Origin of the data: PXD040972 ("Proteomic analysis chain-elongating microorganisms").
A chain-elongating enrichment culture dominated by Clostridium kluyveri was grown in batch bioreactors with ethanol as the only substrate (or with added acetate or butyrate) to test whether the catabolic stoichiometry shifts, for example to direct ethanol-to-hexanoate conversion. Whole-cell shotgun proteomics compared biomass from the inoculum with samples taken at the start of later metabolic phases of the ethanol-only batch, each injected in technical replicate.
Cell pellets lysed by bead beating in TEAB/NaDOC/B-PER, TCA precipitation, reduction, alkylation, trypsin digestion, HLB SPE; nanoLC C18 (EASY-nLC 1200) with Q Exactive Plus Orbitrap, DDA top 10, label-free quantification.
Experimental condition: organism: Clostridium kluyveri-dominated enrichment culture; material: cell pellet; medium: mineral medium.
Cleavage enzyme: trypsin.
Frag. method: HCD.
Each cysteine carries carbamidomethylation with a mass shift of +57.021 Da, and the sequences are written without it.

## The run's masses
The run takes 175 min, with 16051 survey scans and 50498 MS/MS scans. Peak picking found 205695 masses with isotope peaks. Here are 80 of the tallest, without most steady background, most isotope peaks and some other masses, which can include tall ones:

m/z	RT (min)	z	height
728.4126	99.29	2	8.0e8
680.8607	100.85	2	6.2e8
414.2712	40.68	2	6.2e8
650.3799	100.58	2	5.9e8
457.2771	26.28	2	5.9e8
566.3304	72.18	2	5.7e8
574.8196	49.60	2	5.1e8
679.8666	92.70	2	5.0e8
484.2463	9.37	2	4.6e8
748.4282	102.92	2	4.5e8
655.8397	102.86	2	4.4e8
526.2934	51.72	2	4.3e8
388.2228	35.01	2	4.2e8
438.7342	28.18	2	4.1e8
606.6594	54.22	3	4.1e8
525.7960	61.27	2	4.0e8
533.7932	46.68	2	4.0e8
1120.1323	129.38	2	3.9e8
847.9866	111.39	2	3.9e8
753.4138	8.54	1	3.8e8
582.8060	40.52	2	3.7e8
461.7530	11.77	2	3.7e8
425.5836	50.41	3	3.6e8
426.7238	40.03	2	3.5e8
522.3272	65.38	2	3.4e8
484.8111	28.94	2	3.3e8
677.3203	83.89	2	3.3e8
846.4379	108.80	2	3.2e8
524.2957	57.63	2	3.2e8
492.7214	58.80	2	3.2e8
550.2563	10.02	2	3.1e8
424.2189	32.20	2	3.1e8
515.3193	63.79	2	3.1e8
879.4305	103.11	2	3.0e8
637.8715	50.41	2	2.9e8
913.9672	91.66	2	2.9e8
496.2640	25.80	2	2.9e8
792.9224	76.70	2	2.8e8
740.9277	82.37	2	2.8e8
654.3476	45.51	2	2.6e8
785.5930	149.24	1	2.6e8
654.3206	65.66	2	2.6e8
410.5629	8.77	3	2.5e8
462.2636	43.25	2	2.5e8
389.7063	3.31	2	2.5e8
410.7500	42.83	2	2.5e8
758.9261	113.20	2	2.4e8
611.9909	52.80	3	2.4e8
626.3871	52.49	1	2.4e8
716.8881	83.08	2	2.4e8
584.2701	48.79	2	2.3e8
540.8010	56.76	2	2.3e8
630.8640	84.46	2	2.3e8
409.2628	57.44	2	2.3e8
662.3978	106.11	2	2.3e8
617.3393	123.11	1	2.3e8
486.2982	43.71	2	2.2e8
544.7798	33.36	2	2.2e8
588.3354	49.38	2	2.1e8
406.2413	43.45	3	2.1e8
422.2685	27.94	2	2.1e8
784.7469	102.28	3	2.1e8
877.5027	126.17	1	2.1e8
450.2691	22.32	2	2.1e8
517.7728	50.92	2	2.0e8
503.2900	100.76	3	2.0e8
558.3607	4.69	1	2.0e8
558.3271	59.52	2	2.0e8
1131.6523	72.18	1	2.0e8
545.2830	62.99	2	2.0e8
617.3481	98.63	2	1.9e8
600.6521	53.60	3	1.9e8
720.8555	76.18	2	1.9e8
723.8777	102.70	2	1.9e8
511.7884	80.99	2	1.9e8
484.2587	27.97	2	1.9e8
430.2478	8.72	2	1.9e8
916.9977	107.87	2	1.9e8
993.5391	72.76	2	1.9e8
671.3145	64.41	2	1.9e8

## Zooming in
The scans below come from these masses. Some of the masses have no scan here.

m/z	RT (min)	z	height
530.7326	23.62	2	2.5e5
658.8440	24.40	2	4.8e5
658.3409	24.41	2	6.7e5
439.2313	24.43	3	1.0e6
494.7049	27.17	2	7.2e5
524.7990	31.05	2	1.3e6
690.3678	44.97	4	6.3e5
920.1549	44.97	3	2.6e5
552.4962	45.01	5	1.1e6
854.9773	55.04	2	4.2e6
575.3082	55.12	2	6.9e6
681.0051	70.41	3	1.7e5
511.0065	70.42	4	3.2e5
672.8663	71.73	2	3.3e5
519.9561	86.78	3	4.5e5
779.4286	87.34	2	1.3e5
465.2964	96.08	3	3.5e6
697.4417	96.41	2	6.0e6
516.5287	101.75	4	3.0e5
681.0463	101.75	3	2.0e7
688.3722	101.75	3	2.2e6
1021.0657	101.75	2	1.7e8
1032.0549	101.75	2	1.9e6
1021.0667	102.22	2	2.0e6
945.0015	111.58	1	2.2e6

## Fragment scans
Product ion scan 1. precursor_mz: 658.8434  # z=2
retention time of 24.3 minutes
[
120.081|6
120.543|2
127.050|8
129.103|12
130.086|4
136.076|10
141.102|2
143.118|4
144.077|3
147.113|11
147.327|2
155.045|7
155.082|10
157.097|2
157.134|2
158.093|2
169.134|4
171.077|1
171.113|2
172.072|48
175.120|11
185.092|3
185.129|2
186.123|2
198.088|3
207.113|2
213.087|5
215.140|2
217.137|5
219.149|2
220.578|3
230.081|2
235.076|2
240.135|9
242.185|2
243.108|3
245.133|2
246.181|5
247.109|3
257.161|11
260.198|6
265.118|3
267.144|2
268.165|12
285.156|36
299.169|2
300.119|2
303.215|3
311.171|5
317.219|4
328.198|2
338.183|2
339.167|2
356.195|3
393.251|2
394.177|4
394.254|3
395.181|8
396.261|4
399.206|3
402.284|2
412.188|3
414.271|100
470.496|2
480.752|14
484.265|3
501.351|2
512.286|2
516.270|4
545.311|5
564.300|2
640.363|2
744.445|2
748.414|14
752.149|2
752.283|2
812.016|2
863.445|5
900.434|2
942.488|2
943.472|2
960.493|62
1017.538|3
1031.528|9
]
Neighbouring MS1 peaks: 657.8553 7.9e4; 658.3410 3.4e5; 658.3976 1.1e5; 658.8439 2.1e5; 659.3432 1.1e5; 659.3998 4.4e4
Matched peaks:
144.077 a2
155.045 b2-NH3
157.134 int LA-CO
158.093 y1-NH3
172.072 b2
175.120 y1
185.092 int PD-CO
185.129 int LA
213.087 int PD
257.161 a3
267.144 b3-H2O
285.156 b3
300.119 int PDS
303.215 y2
328.198 a4
338.183 b4-H2O
339.167 b4-NH3
356.195 b4
402.284 y3
480.752 y8++
501.351 y4
516.270 y9++
564.300 y10-NH3++
748.414 y6
863.445 y7
942.488 y8-H2O
943.472 y8-NH3
960.493 y8
1031.528 y9
Hits: {"GNLAPDSCVVKR as its M+1 isotope": 0.99}

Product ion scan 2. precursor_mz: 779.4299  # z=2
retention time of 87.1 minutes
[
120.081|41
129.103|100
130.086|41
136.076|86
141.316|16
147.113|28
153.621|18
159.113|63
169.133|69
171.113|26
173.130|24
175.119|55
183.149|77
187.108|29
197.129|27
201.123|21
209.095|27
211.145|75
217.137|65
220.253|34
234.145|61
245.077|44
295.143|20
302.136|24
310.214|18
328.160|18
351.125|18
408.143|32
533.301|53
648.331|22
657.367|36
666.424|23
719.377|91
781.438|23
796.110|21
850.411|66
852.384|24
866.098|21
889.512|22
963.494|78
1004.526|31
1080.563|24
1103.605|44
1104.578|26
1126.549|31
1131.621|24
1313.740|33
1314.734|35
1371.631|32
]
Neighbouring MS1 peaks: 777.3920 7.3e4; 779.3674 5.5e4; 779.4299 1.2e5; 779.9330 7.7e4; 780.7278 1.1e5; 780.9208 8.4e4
Matched peaks:
129.103 y1-H2O
130.086 y1-NH3
147.113 y1
217.137 a2
234.145 y2
310.214 int PIV
533.301 y5
648.331 y6
657.367 y12++
666.424 int PIVDKI
889.512 y8
1004.526 y9
1103.605 y10
1313.740 y12
1314.734 y12 isotope
Hits: {"IMPIVDKIDALDSK": 0.99}

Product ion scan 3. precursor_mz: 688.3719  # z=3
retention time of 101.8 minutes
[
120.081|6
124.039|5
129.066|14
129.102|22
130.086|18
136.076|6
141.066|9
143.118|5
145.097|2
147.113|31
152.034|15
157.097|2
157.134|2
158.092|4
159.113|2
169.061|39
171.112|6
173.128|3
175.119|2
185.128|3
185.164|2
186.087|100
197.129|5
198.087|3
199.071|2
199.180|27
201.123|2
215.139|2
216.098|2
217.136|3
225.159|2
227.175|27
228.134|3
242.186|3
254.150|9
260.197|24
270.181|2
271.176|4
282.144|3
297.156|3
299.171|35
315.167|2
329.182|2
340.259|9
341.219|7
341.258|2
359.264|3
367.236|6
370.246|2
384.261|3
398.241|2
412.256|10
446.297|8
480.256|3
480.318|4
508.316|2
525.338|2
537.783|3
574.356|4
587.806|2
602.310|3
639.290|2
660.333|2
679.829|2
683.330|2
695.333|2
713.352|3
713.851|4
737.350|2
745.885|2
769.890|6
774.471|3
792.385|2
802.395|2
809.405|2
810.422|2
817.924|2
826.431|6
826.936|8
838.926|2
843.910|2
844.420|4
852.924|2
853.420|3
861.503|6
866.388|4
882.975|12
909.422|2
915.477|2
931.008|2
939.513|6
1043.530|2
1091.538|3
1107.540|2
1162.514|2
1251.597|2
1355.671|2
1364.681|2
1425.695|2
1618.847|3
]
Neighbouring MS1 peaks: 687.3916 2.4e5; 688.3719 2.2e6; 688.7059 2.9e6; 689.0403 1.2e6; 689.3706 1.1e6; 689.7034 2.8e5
Matched peaks:
129.102 y1-H2O
130.086 y1-NH3
147.113 y1
157.134 int LA-CO
158.092 a2
169.061 b2-NH3
173.128 int SI-CO
185.128 int LA
186.087 b2
198.087 int QS-H2O
199.180 int IL-CO
201.123 int SI
215.139 y4-NH3++
216.098 int QS
227.175 int IL
242.186 y2-H2O
260.197 y2
271.176 a3
282.144 b3-NH3
297.156 int QSV-H2O
299.171 b3
315.167 int QSV
329.182 int SIQ
340.259 int ILL
359.264 y3
384.261 a4
412.256 b4
446.297 y4
508.316 b5-NH3
525.338 b5
574.356 y5
713.352 y13++
713.851 y13++ isotope
769.890 y14++
774.471 y7
817.924 y15-NH3++
826.431 y15++
826.936 y15++ isotope
861.503 y8
882.975 y16++
931.008 y17-NH3++
939.513 y17++
1425.695 y13
Hits: {"GQILLLANNNESSIQSVIK with a sodium ion in place of a proton (+21.982 Da); the site is not settled": 0.90}

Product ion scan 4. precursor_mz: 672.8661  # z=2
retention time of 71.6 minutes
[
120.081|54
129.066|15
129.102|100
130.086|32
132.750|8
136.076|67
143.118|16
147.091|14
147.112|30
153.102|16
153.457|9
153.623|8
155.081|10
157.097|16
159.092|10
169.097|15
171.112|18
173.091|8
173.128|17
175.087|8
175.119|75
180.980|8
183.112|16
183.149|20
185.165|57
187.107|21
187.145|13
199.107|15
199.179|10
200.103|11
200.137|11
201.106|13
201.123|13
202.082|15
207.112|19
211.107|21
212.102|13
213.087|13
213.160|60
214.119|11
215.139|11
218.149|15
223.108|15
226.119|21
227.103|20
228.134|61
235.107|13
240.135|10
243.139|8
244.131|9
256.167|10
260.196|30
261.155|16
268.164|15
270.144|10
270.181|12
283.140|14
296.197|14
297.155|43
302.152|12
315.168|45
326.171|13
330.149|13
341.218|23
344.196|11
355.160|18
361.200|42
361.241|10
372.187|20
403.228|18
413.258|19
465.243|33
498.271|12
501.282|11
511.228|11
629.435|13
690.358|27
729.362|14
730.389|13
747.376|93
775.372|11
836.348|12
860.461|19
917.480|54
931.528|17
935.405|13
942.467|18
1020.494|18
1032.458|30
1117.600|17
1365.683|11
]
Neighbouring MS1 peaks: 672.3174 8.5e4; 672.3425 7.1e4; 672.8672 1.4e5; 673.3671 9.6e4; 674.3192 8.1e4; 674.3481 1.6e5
Matched peaks:
120.081 immonium F
129.102 y1-H2O
130.086 y1-NH3
147.112 y1
187.107 y2-NH3
200.137 a2
211.107 b2-NH3
228.134 b2
244.131 y3-NH3
261.155 y3
268.164 int IGP
283.140 int GPQ
297.155 b3-H2O
315.168 b3
341.218 int LGIG
372.187 int NSLG
465.243 y5
690.358 y7
747.376 y8
860.461 y9
917.480 y10
1117.600 y12
Hits: {"INSLGIGPQGFGGK": 0.99}

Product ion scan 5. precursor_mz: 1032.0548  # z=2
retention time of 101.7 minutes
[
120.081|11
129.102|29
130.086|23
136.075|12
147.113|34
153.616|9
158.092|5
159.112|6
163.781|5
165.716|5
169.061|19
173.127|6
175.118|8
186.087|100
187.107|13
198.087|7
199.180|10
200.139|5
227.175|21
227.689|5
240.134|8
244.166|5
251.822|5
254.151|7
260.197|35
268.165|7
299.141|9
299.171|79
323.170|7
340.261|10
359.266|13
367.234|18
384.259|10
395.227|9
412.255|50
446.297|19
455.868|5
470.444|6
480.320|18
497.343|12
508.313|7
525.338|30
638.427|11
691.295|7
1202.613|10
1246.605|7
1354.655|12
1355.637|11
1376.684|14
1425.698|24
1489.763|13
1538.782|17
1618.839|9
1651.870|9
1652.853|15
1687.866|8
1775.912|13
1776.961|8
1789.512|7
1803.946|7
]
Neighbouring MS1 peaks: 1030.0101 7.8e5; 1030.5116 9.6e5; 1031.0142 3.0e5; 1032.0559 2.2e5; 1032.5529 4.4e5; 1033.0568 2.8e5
The same neutral mass as scan 3, at another charge and at about the same time. Recurring here: scan 3's b3, b4, b5, y1, y2, y3, y4 and y13.
Matched peaks:
129.102 y1-H2O
130.086 y1-NH3
147.113 y1
158.092 a2
159.112 int SV-CO
169.061 b2-NH3
186.087 b2
187.107 int SV
199.180 int IL-CO
227.175 int IL
260.197 y2
299.171 b3
340.261 int ILL
359.266 y3
384.259 a4
395.227 b4-NH3
412.255 b4
446.297 y4
497.343 a5
508.313 b5-NH3
525.338 b5
638.427 b6
1202.613 b11
1354.655 y12
1376.684 b13
1425.698 y13
1489.763 b14
1538.782 y14
1651.870 y15
Hits: {"GQILLLANNNESSIQSVIK and a sodium ion in place of a proton (+21.982 Da), position not fixed by the fragments": 0.90}

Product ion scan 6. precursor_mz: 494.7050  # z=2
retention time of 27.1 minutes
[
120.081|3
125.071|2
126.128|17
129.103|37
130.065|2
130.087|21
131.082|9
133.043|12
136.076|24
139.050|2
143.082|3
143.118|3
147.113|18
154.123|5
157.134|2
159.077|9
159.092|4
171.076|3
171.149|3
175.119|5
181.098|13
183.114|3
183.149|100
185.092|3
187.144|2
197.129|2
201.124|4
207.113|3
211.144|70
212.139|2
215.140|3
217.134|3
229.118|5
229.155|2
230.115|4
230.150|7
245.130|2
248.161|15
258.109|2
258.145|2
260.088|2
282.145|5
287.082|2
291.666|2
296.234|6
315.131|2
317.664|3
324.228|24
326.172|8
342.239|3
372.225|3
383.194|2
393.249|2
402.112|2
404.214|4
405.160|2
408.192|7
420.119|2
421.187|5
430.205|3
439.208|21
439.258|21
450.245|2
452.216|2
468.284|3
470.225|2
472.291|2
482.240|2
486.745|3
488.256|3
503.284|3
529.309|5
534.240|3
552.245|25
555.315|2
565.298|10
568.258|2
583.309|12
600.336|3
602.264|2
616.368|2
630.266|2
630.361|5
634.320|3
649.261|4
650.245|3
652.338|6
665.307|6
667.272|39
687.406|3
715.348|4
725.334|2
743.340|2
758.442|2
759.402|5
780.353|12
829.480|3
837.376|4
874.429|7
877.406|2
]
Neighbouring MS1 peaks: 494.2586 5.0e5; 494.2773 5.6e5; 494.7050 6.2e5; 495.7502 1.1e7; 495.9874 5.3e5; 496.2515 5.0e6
Matched peaks:
120.081 immonium F
129.103 y1-H2O
130.087 y1-NH3
133.043 immonium C(cam)
136.076 immonium Y
147.113 y1
421.187 y3
568.258 y4
665.307 y5
Hits: {"YCPFCNK": 0.90}

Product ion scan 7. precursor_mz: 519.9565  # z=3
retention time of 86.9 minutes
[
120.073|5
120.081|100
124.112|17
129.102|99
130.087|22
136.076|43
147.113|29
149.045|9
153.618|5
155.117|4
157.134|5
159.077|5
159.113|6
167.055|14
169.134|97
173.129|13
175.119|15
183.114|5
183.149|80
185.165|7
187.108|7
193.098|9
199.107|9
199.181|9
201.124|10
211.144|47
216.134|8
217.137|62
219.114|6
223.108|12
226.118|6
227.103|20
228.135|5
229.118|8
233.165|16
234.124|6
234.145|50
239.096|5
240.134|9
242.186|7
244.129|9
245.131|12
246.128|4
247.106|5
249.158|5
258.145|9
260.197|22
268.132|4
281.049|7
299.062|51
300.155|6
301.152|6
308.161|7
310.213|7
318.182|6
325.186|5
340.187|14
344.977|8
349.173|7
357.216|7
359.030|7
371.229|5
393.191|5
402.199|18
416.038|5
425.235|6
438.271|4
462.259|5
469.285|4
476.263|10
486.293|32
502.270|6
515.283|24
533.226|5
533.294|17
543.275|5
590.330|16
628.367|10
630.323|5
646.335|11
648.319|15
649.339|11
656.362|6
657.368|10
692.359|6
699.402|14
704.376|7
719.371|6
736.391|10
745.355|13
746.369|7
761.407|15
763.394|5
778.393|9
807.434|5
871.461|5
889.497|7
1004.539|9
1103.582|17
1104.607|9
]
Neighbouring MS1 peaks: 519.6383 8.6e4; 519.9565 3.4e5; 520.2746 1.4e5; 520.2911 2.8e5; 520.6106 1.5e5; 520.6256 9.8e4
Same neutral mass as scan 2, at another charge and at about the same time. Shared peaks include that scan's y1, y2, y5, y6, y8, y9, y10 and y12++.
Matched peaks:
129.102 y1-H2O
130.087 y1-NH3
147.113 y1
216.134 y2-H2O
217.137 a2
234.145 y2
245.131 b2
258.145 y5-H2O++
300.155 int IDA
310.213 int PIV
349.173 y3
357.216 int DKI
462.259 y4
515.283 y5-H2O
533.294 y5
648.319 y6
657.368 y12++
761.407 y7
889.497 y8
1004.539 y9
1103.582 y10
Hits: {"IMPIVDKIDALDSK": 0.99}

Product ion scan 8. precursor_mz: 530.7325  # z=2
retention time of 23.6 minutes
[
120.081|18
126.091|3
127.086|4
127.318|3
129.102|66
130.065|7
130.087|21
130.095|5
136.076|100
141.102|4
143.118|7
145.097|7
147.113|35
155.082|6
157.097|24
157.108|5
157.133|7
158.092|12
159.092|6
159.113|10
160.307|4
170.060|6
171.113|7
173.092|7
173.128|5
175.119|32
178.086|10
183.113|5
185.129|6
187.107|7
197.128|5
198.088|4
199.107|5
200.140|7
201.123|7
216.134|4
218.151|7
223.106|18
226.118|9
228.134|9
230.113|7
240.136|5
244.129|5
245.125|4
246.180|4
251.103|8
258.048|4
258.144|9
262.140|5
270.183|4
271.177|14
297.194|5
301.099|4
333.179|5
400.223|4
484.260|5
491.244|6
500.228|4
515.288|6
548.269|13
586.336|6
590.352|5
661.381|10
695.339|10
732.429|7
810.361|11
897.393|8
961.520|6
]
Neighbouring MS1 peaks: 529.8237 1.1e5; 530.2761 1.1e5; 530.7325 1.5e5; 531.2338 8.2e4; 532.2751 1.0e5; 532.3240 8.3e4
Matched peaks:
120.081 immonium F
129.102 y1-H2O
130.087 y1-NH3
136.076 immonium Y
147.113 y1
223.106 a2
230.113 int SAA
244.129 y2-H2O
251.103 b2
262.140 y2
333.179 y3
491.244 y5
548.269 y6
695.339 y7
810.361 y8
897.393 y9
Hits: {"YSDFGSAADK": 0.75}

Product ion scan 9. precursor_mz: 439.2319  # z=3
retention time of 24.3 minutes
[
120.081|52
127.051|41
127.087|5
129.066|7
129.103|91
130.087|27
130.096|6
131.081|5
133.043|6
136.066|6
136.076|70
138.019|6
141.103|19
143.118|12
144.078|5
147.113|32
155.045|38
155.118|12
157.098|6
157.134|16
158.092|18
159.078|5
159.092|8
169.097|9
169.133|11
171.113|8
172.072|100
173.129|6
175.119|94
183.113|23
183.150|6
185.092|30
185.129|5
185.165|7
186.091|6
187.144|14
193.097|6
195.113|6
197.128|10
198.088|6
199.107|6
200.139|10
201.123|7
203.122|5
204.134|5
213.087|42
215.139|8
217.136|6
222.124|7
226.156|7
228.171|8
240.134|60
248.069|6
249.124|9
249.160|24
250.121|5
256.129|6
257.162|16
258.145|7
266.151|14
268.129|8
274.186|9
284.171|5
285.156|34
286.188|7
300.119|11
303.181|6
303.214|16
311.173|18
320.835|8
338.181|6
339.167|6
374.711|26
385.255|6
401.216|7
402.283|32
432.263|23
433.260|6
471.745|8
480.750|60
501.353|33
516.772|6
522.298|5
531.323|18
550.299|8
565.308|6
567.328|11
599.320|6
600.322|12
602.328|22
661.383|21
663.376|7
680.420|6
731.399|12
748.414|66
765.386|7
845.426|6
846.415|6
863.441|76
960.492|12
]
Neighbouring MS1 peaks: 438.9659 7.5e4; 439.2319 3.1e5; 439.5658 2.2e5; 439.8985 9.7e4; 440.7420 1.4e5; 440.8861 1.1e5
Matched peaks:
133.043 immonium C(cam)
141.103 int AP-CO
144.078 a2
155.045 b2-NH3
157.134 int LA-CO
158.092 y1-NH3
169.097 int AP
172.072 b2
175.119 y1
185.092 int PD-CO
185.129 int LA
213.087 int PD
228.171 int VK
248.069 int SC
257.162 a3
268.129 b3-NH3
285.156 b3
286.188 y2-NH3
300.119 int PDS
303.214 y2
338.181 b4-H2O
339.167 b4-NH3
374.711 y6++
385.255 y3-NH3
402.283 y3
471.745 y8-H2O++
480.750 y8++
501.353 y4
661.383 y5
748.414 y6
845.426 y7-H2O
846.415 y7-NH3
863.441 y7
960.492 y8
Hits: {"GNLAPDSCVVKR": 0.99}

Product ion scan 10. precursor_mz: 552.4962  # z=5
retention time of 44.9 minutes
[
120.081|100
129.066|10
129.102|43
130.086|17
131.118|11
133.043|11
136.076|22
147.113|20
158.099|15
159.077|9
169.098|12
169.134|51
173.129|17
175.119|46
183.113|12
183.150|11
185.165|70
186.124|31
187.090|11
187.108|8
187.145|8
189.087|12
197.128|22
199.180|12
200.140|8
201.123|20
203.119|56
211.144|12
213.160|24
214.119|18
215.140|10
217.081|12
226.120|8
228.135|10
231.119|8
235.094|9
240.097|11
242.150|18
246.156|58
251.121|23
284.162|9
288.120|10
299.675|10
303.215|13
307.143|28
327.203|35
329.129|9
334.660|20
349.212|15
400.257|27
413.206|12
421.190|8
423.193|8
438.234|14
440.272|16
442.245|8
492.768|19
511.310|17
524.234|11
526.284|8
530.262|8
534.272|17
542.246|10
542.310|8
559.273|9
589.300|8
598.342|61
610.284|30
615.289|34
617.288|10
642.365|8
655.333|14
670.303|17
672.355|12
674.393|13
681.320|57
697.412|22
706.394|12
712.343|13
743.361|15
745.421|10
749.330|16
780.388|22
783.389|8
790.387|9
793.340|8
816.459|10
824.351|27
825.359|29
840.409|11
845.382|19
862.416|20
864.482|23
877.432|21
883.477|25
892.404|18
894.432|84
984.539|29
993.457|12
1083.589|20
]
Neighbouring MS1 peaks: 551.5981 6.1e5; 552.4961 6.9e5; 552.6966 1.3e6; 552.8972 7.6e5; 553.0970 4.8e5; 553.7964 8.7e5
Matched peaks:
175.119 y1
183.150 a2
211.144 b2
299.675 y5++
303.215 y2
349.212 y6++
440.272 y3
442.245 y8++
492.768 y9++
511.310 y4
526.284 b5
542.310 y10++
598.342 y5
642.365 y12++
655.333 b6
697.412 y6
780.388 b14-NH3++
783.389 b7
883.477 y8
984.539 y9
1083.589 y10
Hits: {"IPVSEEQVNVDKHTVVTGEVSAHKR": 0.99}

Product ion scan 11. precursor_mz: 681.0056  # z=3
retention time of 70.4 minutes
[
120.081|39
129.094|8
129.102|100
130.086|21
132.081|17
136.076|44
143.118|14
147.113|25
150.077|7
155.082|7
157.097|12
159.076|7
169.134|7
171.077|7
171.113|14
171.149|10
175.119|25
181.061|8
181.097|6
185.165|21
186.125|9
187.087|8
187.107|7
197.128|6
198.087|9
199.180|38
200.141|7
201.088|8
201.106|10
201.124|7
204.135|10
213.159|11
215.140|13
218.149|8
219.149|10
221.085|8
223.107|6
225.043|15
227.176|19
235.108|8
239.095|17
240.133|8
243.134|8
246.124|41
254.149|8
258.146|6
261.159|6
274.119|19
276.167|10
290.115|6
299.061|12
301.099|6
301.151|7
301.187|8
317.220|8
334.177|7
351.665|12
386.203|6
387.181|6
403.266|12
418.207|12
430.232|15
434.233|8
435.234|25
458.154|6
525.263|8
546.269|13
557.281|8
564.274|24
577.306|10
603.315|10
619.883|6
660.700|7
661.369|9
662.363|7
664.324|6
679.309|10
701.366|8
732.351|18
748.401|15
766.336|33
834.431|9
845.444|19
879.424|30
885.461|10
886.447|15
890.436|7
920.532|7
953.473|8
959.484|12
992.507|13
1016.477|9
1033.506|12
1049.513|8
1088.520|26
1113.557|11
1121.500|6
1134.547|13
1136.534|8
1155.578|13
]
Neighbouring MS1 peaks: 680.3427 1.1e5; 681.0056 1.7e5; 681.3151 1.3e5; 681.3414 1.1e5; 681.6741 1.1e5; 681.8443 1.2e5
Matched peaks:
136.076 immonium Y
175.119 y1
351.665 b6++
387.181 b7++
418.207 y3-NH3
435.234 y3
525.263 b9++
546.269 y4-H2O
564.274 y4
679.309 y5
766.336 y6
879.424 y7
886.447 b8
992.507 y8
1049.513 b9
1155.578 y9
Hits: {"SKEYGHAIYLISDEPYR": 0.98}

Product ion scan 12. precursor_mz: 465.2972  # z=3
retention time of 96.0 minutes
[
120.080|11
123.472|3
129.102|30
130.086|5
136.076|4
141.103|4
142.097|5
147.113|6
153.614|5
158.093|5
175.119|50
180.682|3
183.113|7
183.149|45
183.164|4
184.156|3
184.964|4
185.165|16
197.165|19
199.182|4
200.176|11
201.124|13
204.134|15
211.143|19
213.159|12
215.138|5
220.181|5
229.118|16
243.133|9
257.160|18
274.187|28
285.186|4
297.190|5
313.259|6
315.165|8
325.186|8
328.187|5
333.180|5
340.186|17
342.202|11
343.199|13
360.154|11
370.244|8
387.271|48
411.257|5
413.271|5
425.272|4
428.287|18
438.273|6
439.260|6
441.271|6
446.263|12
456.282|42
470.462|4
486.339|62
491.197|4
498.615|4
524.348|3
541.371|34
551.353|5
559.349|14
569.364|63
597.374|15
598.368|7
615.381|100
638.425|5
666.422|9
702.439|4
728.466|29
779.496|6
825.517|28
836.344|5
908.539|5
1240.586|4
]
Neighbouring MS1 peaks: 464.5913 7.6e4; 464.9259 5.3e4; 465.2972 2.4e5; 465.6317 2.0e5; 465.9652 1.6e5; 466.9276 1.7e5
Matched peaks:
158.093 y1-NH3
175.119 y1
185.165 int VI-CO
200.176 a2
201.124 int DI-CO
211.143 b2-NH3
213.159 int VI
215.138 int LE-CO
229.118 int DI
243.133 int LE
257.160 y2-NH3
274.187 y2
285.186 b5++
325.186 b3-H2O
328.187 int VDI
340.186 int PLE
342.202 int DII
343.199 b3
370.244 y3-NH3
387.271 y3
428.287 a4
438.273 b4-H2O
441.271 int VDII
446.263 b8-NH3++
456.282 b4
486.339 y4
541.371 a5
551.353 b5-H2O
569.364 b5
597.374 y5-H2O
615.381 y5
638.425 a6
666.422 b6
728.466 y6
779.496 b7
825.517 y7
908.539 b8
Hits: {"KVDIIPLEVIVR": 0.99}

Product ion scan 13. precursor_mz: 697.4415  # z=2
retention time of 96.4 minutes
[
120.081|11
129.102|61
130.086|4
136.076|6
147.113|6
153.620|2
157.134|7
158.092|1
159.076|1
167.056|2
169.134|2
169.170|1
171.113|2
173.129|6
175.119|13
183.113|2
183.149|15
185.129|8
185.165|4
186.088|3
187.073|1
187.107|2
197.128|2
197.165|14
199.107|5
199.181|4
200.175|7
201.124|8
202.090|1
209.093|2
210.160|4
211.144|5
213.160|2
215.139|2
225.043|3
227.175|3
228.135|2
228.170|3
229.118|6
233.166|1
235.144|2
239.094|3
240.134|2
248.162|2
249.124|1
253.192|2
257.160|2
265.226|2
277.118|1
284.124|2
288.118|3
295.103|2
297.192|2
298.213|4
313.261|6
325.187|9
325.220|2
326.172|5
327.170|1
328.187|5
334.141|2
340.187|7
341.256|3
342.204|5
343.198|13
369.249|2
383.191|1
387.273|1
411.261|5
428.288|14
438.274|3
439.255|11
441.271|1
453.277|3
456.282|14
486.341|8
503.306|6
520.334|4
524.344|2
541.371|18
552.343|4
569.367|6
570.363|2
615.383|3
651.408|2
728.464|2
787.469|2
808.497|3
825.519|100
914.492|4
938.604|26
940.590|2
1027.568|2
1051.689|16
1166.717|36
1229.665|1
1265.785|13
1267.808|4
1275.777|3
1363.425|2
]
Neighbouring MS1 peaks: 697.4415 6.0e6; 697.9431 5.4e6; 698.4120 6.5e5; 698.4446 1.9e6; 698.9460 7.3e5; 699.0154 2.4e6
Same neutral mass as scan 12, at another charge and at about the same time. Shared peaks include that scan's b4, b5, y1, y3, y4, y5, y6 and y7.
Matched peaks:
158.092 y1-NH3
175.119 y1
185.165 int VI-CO
199.181 int II-CO
200.175 a2
201.124 int DI-CO
210.160 b2-H2O
211.144 b2-NH3
213.160 int VI
227.175 int II
228.170 b2
229.118 int DI
257.160 y2-NH3
325.187 b3-H2O
326.172 b3-NH3
328.187 int VDI
340.187 int PLE
342.204 int DII
343.198 b3
387.273 y3
428.288 a4
438.274 b4-H2O
439.255 b4-NH3
441.271 int VDII
456.282 b4
486.341 y4
541.371 a5
552.343 b5-NH3
569.367 b5
615.383 y5
651.408 int PLEVIV
728.464 y6
808.497 y7-NH3
825.519 y7
938.604 y8
1051.689 y9
1166.717 y10
1265.785 y11
Hits: {"KVDIIPLEVIVR": 0.99}

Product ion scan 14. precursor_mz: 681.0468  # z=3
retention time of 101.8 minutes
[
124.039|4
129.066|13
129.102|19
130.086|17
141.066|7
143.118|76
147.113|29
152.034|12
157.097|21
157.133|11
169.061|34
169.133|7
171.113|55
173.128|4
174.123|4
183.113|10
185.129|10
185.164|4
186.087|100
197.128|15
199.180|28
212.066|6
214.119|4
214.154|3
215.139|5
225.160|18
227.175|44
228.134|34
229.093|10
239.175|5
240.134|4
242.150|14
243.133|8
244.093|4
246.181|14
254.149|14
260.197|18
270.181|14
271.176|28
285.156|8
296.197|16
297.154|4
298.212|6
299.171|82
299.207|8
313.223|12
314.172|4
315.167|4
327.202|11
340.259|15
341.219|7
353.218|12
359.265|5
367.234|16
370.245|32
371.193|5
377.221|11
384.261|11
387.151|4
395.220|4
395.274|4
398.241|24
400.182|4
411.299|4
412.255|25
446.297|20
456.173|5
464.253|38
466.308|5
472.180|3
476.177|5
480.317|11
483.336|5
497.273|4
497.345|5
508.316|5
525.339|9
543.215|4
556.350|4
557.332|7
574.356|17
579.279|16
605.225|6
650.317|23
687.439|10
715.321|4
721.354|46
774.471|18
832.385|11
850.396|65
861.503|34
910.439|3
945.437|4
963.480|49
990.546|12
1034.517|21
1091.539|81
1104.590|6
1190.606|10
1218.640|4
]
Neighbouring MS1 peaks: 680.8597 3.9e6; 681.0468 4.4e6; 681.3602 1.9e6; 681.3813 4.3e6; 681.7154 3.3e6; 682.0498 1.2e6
Against scan 3, the neutral mass is about 21.98 Da lighter. Shared peaks include scan 3's b5, y1, y2, y3, y4, y5, y7 and y8.
Matched peaks:
129.102 y1-H2O
130.086 y1-NH3
147.113 y1
169.061 b2-NH3
186.087 b2
215.139 y4-NH3++
260.197 y2
271.176 a3
297.154 int QSV-H2O
298.212 int LLA
299.171 b3
315.167 int QSV
340.259 int ILL
359.265 y3
384.261 a4
411.299 int LLLA
412.255 b4
446.297 y4
472.180 int NNNE
497.345 a5
508.316 b5-NH3
525.339 b5
556.350 y5-H2O
557.332 y5-NH3
574.356 y5
687.439 y6
774.471 y7
861.503 y8
990.546 y9
1104.590 y10
1218.640 y11
Hits: {"GQILLLANNNESSIQSVIK": 0.99}
Likely co-fragmented peptide: GLVGAIEAADSMVK, charge 2, m/z 680.86; its peaks: b2 171.113, y2 246.181, b3 270.181, b4 327.202, y3 377.221, b5 398.241, y4 464.253, y5 579.279, y6 650.317, y7 721.354, y8 850.396, y9 963.480, y10 1034.517, y11 1091.539, y12 1190.606

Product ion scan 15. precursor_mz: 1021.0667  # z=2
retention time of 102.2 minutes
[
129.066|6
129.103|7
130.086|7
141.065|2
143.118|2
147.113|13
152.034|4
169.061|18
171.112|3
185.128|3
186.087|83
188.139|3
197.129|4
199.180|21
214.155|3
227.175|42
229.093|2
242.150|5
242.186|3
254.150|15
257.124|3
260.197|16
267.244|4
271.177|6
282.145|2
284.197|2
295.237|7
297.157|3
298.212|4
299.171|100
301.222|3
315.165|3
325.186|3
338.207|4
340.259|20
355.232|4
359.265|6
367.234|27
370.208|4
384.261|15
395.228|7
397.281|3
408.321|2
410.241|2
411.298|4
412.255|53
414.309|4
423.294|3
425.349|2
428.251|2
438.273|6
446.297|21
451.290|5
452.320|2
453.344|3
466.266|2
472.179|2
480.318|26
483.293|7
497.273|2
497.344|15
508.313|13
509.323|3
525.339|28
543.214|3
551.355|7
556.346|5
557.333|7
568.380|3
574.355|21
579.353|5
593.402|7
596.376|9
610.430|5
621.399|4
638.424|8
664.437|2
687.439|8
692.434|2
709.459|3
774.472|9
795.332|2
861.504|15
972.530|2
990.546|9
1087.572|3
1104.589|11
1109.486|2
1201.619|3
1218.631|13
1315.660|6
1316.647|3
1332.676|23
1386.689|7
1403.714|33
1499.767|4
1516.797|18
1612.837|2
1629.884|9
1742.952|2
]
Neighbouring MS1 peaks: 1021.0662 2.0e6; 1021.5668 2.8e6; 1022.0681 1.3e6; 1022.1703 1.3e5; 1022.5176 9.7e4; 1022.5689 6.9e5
The same neutral mass as scan 14, at another charge and at about the same time. The peaks in common include scan 14's y4, y5, y6, y7, y8, y9, y10 and y11.
Matched peaks:
129.103 y1-H2O
130.086 y1-NH3
147.113 y1
169.061 b2-NH3
185.128 int LA
186.087 b2
199.180 int IL-CO
214.155 int QI-CO
227.175 int IL
229.093 int NN
242.150 int QI
242.186 y2-H2O
260.197 y2
271.177 a3
282.145 b3-NH3
297.157 int QSV-H2O
298.212 int LLA
299.171 b3
315.165 int QSV
340.259 int ILL
355.232 int QIL
359.265 y3
384.261 a4
395.228 b4-NH3
411.298 int LLLA
412.255 b4
428.251 int IQSV
446.297 y4
453.344 int ILLL
472.179 int NNNE
497.344 a5
508.313 b5-NH3
525.339 b5
556.346 y5-H2O
557.333 y5-NH3
574.355 y5
610.430 a6
621.399 b6-NH3
638.424 b6
687.439 y6
692.434 b7-NH3
709.459 b7
774.472 y7
861.504 y8
972.530 y9-H2O
990.546 y9
1087.572 y10-NH3
1104.589 y10
1218.631 y11
1332.676 y12
1386.689 y13-NH3
1403.714 y13
1499.767 y14-NH3
1516.797 y14
1629.884 y15
1742.952 y16
Hits: {"GQILLLANNNESSIQSVIK": 0.99}

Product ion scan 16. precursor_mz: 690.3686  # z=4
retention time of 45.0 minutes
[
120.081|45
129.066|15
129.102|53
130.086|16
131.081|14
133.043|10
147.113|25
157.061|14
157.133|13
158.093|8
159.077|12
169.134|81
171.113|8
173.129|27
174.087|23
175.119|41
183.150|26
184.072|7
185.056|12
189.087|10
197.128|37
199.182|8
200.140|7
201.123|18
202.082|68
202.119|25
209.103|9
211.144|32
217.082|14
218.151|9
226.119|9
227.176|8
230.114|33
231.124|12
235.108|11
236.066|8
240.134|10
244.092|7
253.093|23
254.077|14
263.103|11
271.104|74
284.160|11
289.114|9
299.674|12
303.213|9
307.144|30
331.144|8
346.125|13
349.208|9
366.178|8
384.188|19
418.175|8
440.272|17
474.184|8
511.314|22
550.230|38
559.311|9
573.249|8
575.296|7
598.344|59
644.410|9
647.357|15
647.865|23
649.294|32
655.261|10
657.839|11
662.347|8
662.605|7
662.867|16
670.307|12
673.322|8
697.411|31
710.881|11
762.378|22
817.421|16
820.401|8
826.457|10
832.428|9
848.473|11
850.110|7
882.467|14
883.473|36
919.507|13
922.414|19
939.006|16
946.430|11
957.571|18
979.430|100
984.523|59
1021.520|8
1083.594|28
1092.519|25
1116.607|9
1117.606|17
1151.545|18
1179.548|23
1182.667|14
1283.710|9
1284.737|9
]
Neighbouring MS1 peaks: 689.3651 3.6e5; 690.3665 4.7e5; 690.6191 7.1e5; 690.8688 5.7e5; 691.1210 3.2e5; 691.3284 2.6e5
Same neutral mass as scan 10, in a different charge state and at about the same time. Recurring here: scan 10's y4, y5, y5++, y6, y6++, y8, y9 and y10.
Matched peaks:
158.093 y1-NH3
175.119 y1
183.150 a2
211.144 b2
284.160 int PVS
299.674 y5++
303.213 y2
346.125 int SEE
349.208 y6++
440.272 y3
474.184 int SEEQ
511.314 y4
598.344 y5
670.307 int PVSEEQ
697.411 y6
710.881 y13++
826.457 y7
850.110 y23+++
882.467 b8
883.473 y8
939.006 y17++
984.523 y9
1083.594 y10
1182.667 y11
1283.710 y12
Hits: {"IPVSEEQVNVDKHTVVTGEVSAHKR": 0.99}

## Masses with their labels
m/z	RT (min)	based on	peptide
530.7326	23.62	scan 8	YSDFGSAADK (uncertain)
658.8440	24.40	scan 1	GNLAPDSCVVKR as its M+1 isotope
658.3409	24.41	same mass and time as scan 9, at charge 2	GNLAPDSCVVKR
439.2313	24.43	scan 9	GNLAPDSCVVKR
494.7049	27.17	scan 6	YCPFCNK
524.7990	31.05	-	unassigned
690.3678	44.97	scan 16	IPVSEEQVNVDKHTVVTGEVSAHKR
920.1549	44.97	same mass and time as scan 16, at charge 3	IPVSEEQVNVDKHTVVTGEVSAHKR
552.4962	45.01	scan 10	IPVSEEQVNVDKHTVVTGEVSAHKR
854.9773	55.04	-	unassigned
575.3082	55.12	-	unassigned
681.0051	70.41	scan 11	SKEYGHAIYLISDEPYR
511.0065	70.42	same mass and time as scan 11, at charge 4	SKEYGHAIYLISDEPYR
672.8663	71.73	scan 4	INSLGIGPQGFGGK
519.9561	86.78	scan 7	IMPIVDKIDALDSK
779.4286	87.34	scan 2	IMPIVDKIDALDSK
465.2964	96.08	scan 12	KVDIIPLEVIVR
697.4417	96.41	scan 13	KVDIIPLEVIVR
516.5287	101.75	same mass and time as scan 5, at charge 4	GQILLLANNNESSIQSVIK with a sodium ion in place of a proton (+21.982 Da); the site is not settled
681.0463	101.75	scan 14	GQILLLANNNESSIQSVIK
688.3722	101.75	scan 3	GQILLLANNNESSIQSVIK with a sodium ion in place of a proton (+21.982 Da) (unlocalised)
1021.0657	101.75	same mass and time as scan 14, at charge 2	GQILLLANNNESSIQSVIK
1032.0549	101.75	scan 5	GQILLLANNNESSIQSVIK, carrying a sodium ion in place of a proton (+21.982 Da) at an undetermined site
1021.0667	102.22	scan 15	GQILLLANNNESSIQSVIK
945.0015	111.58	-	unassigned